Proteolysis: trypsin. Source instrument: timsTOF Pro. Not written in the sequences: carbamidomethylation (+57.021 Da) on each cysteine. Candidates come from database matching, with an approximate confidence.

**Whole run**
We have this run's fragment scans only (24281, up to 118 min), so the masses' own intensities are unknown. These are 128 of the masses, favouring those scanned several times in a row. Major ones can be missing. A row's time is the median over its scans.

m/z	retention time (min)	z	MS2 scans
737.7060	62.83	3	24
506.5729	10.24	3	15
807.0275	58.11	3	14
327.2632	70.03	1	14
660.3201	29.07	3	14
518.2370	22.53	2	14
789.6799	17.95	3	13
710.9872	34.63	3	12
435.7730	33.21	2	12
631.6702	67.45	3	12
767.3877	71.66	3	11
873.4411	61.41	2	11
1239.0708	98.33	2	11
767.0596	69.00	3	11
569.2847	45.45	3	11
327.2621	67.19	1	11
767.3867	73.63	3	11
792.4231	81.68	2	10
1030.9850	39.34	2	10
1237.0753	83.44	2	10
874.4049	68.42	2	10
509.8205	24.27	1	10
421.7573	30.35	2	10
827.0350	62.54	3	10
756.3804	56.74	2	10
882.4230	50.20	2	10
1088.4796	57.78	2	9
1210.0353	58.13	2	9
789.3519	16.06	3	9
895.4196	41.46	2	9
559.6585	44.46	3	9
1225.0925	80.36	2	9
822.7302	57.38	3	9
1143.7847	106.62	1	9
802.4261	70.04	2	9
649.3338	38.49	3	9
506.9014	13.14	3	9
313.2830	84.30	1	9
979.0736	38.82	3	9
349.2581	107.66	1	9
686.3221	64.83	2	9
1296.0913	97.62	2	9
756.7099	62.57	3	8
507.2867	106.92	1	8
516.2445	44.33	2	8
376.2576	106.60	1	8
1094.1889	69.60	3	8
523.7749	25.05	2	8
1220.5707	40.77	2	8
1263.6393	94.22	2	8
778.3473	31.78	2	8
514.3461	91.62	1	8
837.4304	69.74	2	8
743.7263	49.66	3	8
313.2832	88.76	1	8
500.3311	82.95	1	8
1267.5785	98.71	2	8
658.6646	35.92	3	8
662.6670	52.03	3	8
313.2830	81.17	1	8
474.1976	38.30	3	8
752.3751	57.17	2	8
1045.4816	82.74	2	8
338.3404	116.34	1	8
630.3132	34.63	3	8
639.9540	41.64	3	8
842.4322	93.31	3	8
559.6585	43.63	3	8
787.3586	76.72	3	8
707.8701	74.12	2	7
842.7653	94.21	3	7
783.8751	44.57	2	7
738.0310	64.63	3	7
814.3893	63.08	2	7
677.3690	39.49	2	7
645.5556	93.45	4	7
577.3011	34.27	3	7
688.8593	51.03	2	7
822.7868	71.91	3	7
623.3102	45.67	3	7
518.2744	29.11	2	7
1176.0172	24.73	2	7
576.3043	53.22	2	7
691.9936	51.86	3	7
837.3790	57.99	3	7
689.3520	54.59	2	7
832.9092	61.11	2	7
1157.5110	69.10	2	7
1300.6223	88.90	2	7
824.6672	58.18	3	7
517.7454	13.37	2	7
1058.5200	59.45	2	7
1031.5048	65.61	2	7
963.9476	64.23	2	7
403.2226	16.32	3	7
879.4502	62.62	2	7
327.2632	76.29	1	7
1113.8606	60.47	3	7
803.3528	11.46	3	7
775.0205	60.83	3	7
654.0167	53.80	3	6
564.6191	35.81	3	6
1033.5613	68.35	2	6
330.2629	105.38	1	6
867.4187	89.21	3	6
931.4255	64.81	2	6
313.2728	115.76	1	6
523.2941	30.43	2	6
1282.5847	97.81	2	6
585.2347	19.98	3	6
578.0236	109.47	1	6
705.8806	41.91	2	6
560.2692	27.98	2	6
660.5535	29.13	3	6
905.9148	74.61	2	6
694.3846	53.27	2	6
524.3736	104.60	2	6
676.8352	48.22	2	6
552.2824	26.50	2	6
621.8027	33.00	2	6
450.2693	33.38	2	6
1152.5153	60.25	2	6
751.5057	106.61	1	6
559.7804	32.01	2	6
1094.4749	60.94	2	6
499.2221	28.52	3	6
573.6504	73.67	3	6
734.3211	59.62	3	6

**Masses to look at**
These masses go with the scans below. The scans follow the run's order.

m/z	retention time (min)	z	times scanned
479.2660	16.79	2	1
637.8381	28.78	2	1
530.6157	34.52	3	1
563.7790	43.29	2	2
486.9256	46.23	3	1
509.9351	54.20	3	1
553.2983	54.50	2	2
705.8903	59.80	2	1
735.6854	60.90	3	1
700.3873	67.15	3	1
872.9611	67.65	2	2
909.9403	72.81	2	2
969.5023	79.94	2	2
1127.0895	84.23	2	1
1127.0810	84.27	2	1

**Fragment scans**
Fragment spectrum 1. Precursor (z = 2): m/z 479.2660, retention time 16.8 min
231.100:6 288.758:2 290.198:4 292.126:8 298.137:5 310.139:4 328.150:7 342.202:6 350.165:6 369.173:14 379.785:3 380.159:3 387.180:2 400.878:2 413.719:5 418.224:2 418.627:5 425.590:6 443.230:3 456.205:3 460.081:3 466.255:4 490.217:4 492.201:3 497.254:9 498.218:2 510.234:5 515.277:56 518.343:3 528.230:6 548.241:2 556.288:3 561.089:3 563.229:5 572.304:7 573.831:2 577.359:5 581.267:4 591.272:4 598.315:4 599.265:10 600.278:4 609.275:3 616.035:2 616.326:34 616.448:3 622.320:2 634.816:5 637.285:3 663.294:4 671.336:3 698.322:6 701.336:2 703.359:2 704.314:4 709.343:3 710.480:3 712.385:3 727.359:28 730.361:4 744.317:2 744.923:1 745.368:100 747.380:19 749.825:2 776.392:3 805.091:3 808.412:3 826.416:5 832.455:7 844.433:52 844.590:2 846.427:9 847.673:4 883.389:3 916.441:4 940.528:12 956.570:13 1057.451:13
Annotation:
418.224,y4
515.277,y5
616.326,y6
745.368,y7
844.433,y8
342.202,b3
598.315,y6-H2O
727.359,y7-H2O
826.416,y8-H2O
413.719,y8-H2O²⁺
298.137,int. PEA
310.139,int. ETP-H2O
328.150,int. ETP
369.173,int. PEAA
Match: LVETPEAAK
Confidence: 99%

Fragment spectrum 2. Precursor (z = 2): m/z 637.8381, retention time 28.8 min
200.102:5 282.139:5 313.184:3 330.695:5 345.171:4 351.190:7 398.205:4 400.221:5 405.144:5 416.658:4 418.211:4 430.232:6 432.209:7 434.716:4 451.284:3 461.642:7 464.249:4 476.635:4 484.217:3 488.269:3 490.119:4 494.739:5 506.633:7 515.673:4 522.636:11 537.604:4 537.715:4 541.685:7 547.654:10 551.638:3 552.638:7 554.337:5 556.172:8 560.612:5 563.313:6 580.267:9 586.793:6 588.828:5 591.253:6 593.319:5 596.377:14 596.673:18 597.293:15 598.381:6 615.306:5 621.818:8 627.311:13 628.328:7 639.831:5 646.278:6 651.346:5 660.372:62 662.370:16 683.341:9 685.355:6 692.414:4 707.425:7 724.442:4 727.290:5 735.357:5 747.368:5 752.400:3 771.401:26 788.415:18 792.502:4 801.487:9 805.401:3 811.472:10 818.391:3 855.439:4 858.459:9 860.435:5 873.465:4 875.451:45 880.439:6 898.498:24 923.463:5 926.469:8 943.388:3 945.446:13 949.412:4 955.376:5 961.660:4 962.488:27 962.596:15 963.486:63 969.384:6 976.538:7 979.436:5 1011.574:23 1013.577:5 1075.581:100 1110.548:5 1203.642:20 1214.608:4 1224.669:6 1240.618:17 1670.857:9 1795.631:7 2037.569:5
Annotation:
464.249,y4
563.313,y5
660.372,y6
330.695,y6²⁺
788.415,y7
875.451,y8
962.488,y9
1075.581,y10
1203.642,y11
200.102,b2
313.184,b3
400.221,b4
615.306,b6
596.377,y6-CH4SO
771.401,y7-NH3
898.498,y9-CH4SO
1011.574,y10-CH4SO
593.319,y11-H2O²⁺
597.293,b6-H2O
1110.548,b11-H2O
Match: AQISSQPVGM[Oxidation]LK
Confidence: 99%

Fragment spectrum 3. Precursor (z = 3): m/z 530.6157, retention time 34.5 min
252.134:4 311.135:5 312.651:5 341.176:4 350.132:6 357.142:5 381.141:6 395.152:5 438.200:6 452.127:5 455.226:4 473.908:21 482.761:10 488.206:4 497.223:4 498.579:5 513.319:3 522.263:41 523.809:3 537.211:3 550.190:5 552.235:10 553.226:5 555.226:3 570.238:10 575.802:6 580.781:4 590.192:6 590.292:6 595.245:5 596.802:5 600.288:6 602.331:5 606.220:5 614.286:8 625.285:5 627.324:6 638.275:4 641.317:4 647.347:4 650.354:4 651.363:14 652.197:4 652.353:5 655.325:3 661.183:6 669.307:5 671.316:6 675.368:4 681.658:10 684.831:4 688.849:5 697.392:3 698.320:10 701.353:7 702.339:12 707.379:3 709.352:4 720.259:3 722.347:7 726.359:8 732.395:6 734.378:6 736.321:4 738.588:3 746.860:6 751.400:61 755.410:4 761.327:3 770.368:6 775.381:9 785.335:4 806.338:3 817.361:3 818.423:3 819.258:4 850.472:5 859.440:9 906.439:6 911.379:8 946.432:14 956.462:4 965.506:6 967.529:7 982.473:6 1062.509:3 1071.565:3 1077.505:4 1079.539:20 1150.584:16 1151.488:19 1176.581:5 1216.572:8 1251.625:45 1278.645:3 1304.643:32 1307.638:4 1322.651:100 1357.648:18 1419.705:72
Annotation:
522.263,y4
650.354,y5
751.400,y6
850.472,y7
482.761,y8²⁺
1079.539,y9
1150.584,y10
575.802,y10²⁺
1251.625,y11
1322.651,y12
1419.705,y13
473.908,y13³⁺
734.378,y6-NH3
1062.509,y9-NH3
1304.643,y12-H2O
701.353,y13-H2O²⁺
722.347,b8-H2O
Match: AVPATADNVTKFEAR
Confidence: 99%

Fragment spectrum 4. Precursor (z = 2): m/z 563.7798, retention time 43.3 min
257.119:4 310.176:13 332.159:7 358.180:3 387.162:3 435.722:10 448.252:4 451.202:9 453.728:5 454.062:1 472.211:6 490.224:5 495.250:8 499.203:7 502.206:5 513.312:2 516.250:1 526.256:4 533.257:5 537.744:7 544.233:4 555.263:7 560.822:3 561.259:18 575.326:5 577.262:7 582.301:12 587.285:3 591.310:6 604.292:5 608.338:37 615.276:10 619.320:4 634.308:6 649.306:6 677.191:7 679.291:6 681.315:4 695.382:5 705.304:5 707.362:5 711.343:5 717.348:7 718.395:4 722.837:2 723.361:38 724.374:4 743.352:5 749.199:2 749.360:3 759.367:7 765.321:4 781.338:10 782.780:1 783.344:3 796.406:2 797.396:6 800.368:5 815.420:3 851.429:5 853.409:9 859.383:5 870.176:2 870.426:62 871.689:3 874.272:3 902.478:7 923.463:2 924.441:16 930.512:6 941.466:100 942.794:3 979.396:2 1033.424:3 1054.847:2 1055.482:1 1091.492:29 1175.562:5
Annotation:
310.176,y2
495.250,y4
608.338,y5
723.361,y6
870.426,y7
435.722,y7²⁺
941.466,y8
257.119,b3
591.310,y5-NH3
853.409,y7-NH3
923.463,y8-H2O
924.441,y8-NH3
526.256,y9-H2O²⁺
387.162,b4-NH3
615.276,b6-NH3
800.368,b8-NH3
555.263,prec-NH3²⁺
490.224,int. FDLN
Match: GQAFDLNAYK
Confidence: 99%

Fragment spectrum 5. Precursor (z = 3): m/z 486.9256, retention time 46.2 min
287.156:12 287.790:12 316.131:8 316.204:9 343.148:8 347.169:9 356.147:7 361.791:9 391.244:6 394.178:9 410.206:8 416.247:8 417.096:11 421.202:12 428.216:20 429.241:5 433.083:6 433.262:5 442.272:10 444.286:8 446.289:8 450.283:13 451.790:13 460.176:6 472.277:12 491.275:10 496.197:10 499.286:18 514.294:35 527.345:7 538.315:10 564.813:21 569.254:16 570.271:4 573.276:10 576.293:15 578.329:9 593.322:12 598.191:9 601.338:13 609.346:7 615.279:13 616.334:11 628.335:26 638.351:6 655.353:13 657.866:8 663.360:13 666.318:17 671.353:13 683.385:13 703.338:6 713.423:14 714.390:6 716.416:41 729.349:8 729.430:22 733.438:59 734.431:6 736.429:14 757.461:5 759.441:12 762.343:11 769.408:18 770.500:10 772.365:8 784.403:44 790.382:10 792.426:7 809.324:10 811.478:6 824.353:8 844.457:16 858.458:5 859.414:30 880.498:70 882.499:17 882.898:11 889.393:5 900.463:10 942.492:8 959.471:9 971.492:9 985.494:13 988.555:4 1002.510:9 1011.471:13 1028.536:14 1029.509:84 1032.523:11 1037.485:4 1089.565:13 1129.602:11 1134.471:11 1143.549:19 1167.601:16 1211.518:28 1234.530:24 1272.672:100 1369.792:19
Annotation:
733.438,y6
880.498,y7
514.294,y8²⁺
564.813,y9²⁺
593.322,y10²⁺
1272.672,y11
889.393,b8
716.416,y6-NH3
628.335,y11-NH3²⁺
Match: SVSGTFFYRVAPK
Confidence: 99%

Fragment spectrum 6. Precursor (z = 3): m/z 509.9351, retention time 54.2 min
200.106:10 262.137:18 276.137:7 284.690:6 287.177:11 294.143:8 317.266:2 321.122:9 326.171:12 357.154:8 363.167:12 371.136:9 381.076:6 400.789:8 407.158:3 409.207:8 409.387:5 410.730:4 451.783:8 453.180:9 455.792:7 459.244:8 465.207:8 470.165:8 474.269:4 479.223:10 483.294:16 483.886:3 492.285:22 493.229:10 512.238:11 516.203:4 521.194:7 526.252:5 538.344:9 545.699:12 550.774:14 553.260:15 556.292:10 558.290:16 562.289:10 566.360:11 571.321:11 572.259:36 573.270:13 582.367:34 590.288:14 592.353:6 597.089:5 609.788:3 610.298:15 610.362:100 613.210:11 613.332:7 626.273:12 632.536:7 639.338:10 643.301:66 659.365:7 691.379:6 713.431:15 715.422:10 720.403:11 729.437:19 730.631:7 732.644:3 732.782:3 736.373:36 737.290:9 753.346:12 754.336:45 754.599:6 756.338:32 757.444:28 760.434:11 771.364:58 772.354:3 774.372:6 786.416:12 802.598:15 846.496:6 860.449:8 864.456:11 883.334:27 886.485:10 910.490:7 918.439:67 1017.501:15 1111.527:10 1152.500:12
Annotation:
262.137,y2
409.207,y3
643.301,y5
771.364,y6
918.439,y7
1017.501,y8
610.362,b6
757.444,b7
626.273,y5-NH3
753.346,y6-H2O
754.336,y6-NH3
592.353,b6-H2O
287.177,a3
582.367,a6
729.437,a7
363.167,int. QAY
474.269,int. VVFQ
571.321,int. PVVFQ
Match: GRTPVVFQAYFDK
Confidence: 99%

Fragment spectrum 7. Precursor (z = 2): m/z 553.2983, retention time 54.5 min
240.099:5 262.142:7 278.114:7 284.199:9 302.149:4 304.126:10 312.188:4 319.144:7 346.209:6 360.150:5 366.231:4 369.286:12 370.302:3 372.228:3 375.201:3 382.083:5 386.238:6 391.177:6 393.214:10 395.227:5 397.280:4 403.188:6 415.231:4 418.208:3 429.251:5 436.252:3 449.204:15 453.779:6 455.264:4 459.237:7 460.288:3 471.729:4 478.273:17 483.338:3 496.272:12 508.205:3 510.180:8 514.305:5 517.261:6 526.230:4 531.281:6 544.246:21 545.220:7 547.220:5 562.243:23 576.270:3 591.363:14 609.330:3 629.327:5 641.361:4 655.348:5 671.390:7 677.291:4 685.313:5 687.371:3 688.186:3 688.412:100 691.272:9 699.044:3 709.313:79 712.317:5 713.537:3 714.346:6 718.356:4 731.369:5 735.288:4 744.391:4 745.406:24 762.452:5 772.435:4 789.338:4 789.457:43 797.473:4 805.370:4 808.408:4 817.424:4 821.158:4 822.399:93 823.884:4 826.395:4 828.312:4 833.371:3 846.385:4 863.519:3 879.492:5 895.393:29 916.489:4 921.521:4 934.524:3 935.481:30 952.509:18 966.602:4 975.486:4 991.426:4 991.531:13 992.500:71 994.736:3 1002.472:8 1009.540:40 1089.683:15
Annotation:
262.142,y2
391.177,y3
562.243,y5
709.313,y6
822.399,y7
935.481,y8
992.500,y9
284.199,b3
397.280,b4
545.220,y5-NH3
805.370,y7-NH3
403.188,y7-NH3²⁺
459.237,y8-H2O²⁺
975.486,y9-NH3
641.361,b6-NH3
369.286,a4
375.201,int. LFN
Match: LGLLFNGEDK
Confidence: 99%

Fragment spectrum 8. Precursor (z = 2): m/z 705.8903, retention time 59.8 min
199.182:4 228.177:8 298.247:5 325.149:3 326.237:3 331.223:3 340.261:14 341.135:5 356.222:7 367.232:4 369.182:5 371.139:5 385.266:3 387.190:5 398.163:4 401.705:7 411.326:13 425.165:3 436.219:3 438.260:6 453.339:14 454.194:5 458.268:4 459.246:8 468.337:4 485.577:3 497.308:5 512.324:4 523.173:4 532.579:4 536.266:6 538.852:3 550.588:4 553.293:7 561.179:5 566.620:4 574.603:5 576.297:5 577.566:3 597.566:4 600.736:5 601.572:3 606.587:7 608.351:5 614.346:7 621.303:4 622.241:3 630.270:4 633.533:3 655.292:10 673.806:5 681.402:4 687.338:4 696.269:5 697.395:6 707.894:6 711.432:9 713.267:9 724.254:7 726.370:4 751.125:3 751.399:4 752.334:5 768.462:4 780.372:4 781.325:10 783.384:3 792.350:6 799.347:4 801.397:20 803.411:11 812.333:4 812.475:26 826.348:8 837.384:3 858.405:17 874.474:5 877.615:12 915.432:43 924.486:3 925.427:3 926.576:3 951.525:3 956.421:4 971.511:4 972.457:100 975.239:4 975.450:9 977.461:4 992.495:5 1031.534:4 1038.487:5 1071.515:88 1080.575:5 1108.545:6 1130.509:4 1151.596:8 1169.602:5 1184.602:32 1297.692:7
Annotation:
801.397,y7
858.405,y8
915.432,y9
972.457,y10
1071.515,y11
536.266,y11²⁺
1184.602,y12
1297.692,y13
340.261,b3
951.525,b10
1080.575,b11
1151.596,b12
783.384,y7-H2O
199.182,a2
697.395,prec-NH3²⁺
655.292,int. PEDEAI
Match: LLLVGGGPEDEAIK
Confidence: 99%

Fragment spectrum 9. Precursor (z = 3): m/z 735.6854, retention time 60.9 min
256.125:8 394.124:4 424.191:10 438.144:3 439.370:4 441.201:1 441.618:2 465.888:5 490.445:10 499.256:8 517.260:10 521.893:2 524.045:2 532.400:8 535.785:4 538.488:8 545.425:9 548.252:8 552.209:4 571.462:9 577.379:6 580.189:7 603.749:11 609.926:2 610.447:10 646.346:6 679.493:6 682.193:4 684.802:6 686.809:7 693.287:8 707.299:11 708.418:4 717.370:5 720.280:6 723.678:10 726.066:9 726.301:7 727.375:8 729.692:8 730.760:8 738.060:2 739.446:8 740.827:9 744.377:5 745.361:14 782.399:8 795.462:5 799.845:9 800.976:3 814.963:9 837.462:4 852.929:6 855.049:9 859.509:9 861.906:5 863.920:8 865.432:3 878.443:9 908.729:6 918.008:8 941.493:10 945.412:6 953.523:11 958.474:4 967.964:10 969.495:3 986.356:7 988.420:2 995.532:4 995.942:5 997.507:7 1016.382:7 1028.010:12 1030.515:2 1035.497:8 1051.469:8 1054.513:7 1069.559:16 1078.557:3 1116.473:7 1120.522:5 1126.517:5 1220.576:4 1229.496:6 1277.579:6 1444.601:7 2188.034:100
Annotation:
708.418,y6
837.462,y7
997.507,y8
499.256,y8²⁺
861.906,y14²⁺
1054.513,y18²⁺
256.125,b3
717.370,b7
684.802,b12²⁺
729.692,prec-H2O³⁺
Match: PGTINPHTNFECEVYVLSK
Confidence: 65%
Alternatives: something else (prob. 35%)

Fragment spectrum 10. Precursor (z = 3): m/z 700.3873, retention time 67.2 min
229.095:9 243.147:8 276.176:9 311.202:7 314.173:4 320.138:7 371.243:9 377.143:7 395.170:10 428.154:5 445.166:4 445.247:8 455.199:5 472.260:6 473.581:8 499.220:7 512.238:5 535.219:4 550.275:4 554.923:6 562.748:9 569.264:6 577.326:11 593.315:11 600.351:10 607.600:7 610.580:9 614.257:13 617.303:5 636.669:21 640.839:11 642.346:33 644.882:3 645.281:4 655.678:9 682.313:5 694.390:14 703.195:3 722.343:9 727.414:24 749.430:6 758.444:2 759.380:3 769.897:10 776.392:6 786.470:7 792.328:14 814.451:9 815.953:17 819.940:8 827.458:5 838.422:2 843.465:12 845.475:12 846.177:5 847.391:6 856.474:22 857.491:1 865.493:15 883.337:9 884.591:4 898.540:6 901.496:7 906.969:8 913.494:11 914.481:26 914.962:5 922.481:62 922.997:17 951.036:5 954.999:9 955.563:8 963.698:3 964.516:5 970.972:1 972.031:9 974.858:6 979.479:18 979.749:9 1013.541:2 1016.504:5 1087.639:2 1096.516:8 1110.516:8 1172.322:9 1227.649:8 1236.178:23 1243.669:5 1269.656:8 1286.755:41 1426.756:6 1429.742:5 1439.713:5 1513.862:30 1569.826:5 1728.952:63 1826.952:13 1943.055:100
Annotation:
786.470,y6
600.351,y10²⁺
1286.755,y11
1513.862,y13
814.451,y14²⁺
1728.952,y15
922.481,y16²⁺
1943.055,y17
972.031,y17²⁺
1013.541,b10
856.474,y7-NH3
955.563,y8-NH3
1826.952,y16-NH3
913.494,y16-H2O²⁺
569.264,b6-NH3
682.313,b7-H2O
694.390,prec-H2O³⁺
445.166,int. DTNN
Match: GVVDTNNLSLNVSREILQK
Confidence: 99%

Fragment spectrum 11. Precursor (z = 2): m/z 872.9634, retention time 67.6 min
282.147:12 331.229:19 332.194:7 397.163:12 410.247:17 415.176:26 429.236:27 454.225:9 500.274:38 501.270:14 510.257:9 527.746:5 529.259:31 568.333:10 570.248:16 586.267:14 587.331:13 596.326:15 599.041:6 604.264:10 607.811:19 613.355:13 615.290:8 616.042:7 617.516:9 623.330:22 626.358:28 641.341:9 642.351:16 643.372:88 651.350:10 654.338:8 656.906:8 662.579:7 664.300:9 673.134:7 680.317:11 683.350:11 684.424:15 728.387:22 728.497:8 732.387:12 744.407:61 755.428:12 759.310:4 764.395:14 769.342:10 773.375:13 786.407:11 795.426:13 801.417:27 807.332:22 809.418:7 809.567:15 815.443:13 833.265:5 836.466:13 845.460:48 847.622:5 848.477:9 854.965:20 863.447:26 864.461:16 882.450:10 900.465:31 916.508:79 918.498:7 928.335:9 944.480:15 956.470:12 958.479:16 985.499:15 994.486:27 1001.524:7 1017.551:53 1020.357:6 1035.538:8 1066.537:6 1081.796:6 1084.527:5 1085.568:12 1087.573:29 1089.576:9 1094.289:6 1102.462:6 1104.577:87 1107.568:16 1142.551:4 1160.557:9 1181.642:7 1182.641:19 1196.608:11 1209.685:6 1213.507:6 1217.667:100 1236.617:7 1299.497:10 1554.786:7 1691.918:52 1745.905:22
Annotation:
331.229,y3
643.372,y6
744.407,y7
845.460,y8
916.508,y9
1017.551,y10
1104.577,y11
1217.667,y12
415.176,b4
641.341,b6
728.387,b7
900.465,b9
1001.524,b10
626.358,y6-NH3
500.274,y10-H2O²⁺
1087.573,y11-NH3
282.147,b3-H2O
397.163,b4-H2O
510.257,b5-H2O
623.330,b6-H2O
882.450,b9-H2O
1084.527,b11-H2O
613.355,a6
864.461,prec-NH3²⁺
Match: AIDDILSTATTPSQIAK
Confidence: 99%

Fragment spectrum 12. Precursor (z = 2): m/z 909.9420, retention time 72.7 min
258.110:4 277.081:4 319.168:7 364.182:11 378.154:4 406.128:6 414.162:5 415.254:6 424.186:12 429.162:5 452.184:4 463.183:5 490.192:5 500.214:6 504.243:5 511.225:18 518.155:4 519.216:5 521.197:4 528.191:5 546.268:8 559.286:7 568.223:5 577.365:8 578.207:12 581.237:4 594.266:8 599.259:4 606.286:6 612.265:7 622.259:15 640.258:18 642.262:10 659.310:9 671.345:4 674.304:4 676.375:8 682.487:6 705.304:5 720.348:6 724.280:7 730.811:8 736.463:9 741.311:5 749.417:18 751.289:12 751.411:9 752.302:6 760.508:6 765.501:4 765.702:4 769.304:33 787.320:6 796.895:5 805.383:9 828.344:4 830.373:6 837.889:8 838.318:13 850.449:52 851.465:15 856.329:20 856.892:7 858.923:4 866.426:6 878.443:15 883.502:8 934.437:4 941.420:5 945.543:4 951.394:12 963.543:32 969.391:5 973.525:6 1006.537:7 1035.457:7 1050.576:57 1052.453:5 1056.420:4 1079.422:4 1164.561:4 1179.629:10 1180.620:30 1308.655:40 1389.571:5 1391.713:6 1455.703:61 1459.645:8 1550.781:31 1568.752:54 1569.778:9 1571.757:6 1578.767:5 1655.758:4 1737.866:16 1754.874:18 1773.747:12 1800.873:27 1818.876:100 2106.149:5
Annotation:
577.365,y5
749.417,y7
850.449,y8
963.543,y9
1050.576,y10
1179.629,y11
1308.655,y12
1455.703,y13
1568.752,y14
866.426,y15²⁺
364.182,b3
511.225,b4
640.258,b5
769.304,b6
856.329,b7
1389.571,b12
945.543,y9-H2O
1550.781,y14-H2O
622.259,b5-H2O
705.304,b6-CH4SO
751.289,b6-H2O
838.318,b7-H2O
951.394,b8-H2O
1052.453,b9-H2O
612.265,a5
741.311,a6
828.344,a7
1818.876,prec
406.128,int. M[Oxidation]EE
424.186,int. YIM[Oxidation]
Match: SYIM[Oxidation]EESITGDFAIVK
Confidence: 99%

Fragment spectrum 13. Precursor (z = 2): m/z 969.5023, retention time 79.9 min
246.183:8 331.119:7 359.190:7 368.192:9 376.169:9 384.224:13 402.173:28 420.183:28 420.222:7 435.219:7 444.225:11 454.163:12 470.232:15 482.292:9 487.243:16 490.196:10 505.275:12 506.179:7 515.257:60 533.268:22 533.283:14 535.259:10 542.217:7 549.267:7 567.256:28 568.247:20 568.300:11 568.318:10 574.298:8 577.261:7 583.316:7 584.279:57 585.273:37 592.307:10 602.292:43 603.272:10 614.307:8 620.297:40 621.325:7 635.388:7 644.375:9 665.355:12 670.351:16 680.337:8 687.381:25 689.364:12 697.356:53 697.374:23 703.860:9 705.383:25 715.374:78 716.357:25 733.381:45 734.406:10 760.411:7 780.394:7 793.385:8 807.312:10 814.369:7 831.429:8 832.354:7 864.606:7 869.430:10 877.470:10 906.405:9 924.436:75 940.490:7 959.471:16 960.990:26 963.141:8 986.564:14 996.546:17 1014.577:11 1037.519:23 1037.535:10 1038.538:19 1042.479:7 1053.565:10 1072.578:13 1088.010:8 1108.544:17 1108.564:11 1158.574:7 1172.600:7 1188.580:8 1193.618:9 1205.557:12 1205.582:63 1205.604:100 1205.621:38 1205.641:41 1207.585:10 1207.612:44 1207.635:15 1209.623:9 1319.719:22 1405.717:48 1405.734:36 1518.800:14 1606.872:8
Annotation:
246.183,y2
665.355,y5
780.394,y6
924.436,y8
1037.519,y9
1108.564,y10
1205.621,y11
1405.734,y13
1518.800,y14
420.183,b4
533.268,b5
620.297,b6
733.381,b7
1014.577,b10
1188.580,y11-NH3
402.173,b4-H2O
515.257,b5-H2O
602.292,b6-H2O
603.272,b6-NH3
715.374,b7-H2O
716.357,b7-NH3
996.546,b10-H2O
1053.565,b11-H2O
505.275,a5
592.307,a6
705.383,a7
986.564,a10
960.990,prec-NH3²⁺
435.219,int. FSIS
Match: ANFSISLPALGSDQYQVK
Confidence: 99%

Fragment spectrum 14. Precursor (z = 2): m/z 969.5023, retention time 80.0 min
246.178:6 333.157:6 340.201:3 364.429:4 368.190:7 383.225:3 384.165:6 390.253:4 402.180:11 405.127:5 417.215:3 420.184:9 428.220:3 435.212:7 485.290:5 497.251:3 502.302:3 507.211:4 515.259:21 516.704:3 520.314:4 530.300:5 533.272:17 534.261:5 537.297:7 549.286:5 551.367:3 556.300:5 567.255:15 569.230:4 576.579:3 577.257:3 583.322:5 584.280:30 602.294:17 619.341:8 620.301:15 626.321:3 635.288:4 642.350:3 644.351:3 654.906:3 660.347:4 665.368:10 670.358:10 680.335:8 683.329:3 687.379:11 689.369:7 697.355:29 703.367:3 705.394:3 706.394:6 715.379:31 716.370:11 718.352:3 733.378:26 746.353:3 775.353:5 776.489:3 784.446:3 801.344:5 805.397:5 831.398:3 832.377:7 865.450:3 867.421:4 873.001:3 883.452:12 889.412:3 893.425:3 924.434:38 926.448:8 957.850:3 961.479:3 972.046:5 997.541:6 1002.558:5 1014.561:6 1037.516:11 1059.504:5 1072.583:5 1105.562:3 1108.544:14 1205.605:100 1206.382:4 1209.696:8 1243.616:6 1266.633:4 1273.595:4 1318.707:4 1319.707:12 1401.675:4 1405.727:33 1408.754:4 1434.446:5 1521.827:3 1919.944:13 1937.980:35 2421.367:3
The same precursor as scan 13 and at about the same time. Shared peaks include scan 13's b10, y2, y5, y8, y9, y10, y11 and y13.
Annotation:
246.178,y2
537.297,y4
665.368,y5
867.421,y7
924.434,y8
1037.516,y9
1108.544,y10
1205.605,y11
1318.707,y12
1405.727,y13
703.367,y13²⁺
333.157,b3
420.184,b4
533.272,b5
620.301,b6
733.378,b7
1014.561,b10
1401.675,b14
402.180,b4-H2O
515.259,b5-H2O
602.294,b6-H2O
715.379,b7-H2O
716.370,b7-NH3
883.452,b9-H2O
997.541,b10-NH3
1937.980,prec
Match: ANFSISLPALGSDQYQVK
Confidence: 99%

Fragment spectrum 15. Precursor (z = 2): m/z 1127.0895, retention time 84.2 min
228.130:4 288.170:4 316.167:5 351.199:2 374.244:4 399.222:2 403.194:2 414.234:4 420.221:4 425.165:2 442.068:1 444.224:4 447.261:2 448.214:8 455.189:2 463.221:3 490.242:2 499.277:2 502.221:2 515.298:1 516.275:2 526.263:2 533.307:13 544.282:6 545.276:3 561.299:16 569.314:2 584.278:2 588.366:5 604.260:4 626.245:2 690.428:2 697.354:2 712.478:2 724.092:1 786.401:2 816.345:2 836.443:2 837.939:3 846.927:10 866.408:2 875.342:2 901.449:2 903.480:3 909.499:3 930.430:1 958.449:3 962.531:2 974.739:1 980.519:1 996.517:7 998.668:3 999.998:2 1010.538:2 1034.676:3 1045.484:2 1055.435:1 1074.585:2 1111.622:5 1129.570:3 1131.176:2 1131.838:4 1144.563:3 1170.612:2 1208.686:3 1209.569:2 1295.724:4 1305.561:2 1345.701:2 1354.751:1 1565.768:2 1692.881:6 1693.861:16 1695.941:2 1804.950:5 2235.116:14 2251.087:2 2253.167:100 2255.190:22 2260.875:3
Annotation:
374.244,y3
588.366,y5
909.499,y8
996.517,y9
1208.686,y11
1295.724,y12
1692.881,y16
846.927,y16²⁺
903.480,y17²⁺
448.214,b4
561.299,b5
786.401,b7
901.449,b8
958.449,b9
1045.484,b10
1144.563,b11
837.939,y16-H2O²⁺
316.167,b3-H2O
544.282,b5-NH3
420.221,a4
533.307,a5
2253.167,prec
414.234,int. SVNI
Match: FSVNIPQDGSVISGYTTIINK
Confidence: 99%

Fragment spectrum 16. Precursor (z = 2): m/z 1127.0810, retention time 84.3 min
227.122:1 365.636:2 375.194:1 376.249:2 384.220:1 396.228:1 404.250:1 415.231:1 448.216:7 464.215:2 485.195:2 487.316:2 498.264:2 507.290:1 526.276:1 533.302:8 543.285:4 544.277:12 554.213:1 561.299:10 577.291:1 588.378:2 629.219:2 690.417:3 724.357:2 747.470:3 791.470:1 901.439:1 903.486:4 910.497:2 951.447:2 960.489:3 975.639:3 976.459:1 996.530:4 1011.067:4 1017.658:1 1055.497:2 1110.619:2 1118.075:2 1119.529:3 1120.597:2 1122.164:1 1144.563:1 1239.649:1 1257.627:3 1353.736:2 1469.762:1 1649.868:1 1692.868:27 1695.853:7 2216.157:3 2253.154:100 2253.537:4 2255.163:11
The same precursor as scan 15 and at about the same time. Recurring here: that scan's b4, b5, b8, b11, y5, y9, y16 and y17²⁺.
Annotation:
487.316,y4
588.378,y5
996.530,y9
1692.868,y16
903.486,y17²⁺
960.489,y18²⁺
448.216,b4
561.299,b5
901.439,b8
1144.563,b11
1257.627,b12
543.285,b5-H2O
544.277,b5-NH3
1239.649,b12-H2O
533.302,a5
1118.075,prec-H2O²⁺
2253.154,prec
485.195,int. PQDGS
Match: FSVNIPQDGSVISGYTTIINK
Confidence: 90%

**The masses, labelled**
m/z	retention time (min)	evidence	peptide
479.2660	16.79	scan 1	LVETPEAAK
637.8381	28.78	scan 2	AQISSQPVGM[Oxidation]LK
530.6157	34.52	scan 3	AVPATADNVTKFEAR
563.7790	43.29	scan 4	GQAFDLNAYK
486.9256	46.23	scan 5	SVSGTFFYRVAPK
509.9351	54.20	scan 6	GRTPVVFQAYFDK
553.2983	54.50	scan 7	LGLLFNGEDK
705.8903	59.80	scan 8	LLLVGGGPEDEAIK
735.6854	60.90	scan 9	PGTINPHTNFECEVYVLSK (uncertain)
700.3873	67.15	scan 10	GVVDTNNLSLNVSREILQK
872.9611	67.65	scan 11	AIDDILSTATTPSQIAK
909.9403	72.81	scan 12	SYIM[Oxidation]EESITGDFAIVK
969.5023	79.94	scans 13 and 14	ANFSISLPALGSDQYQVK
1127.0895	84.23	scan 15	FSVNIPQDGSVISGYTTIINK
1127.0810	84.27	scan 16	FSVNIPQDGSVISGYTTIINK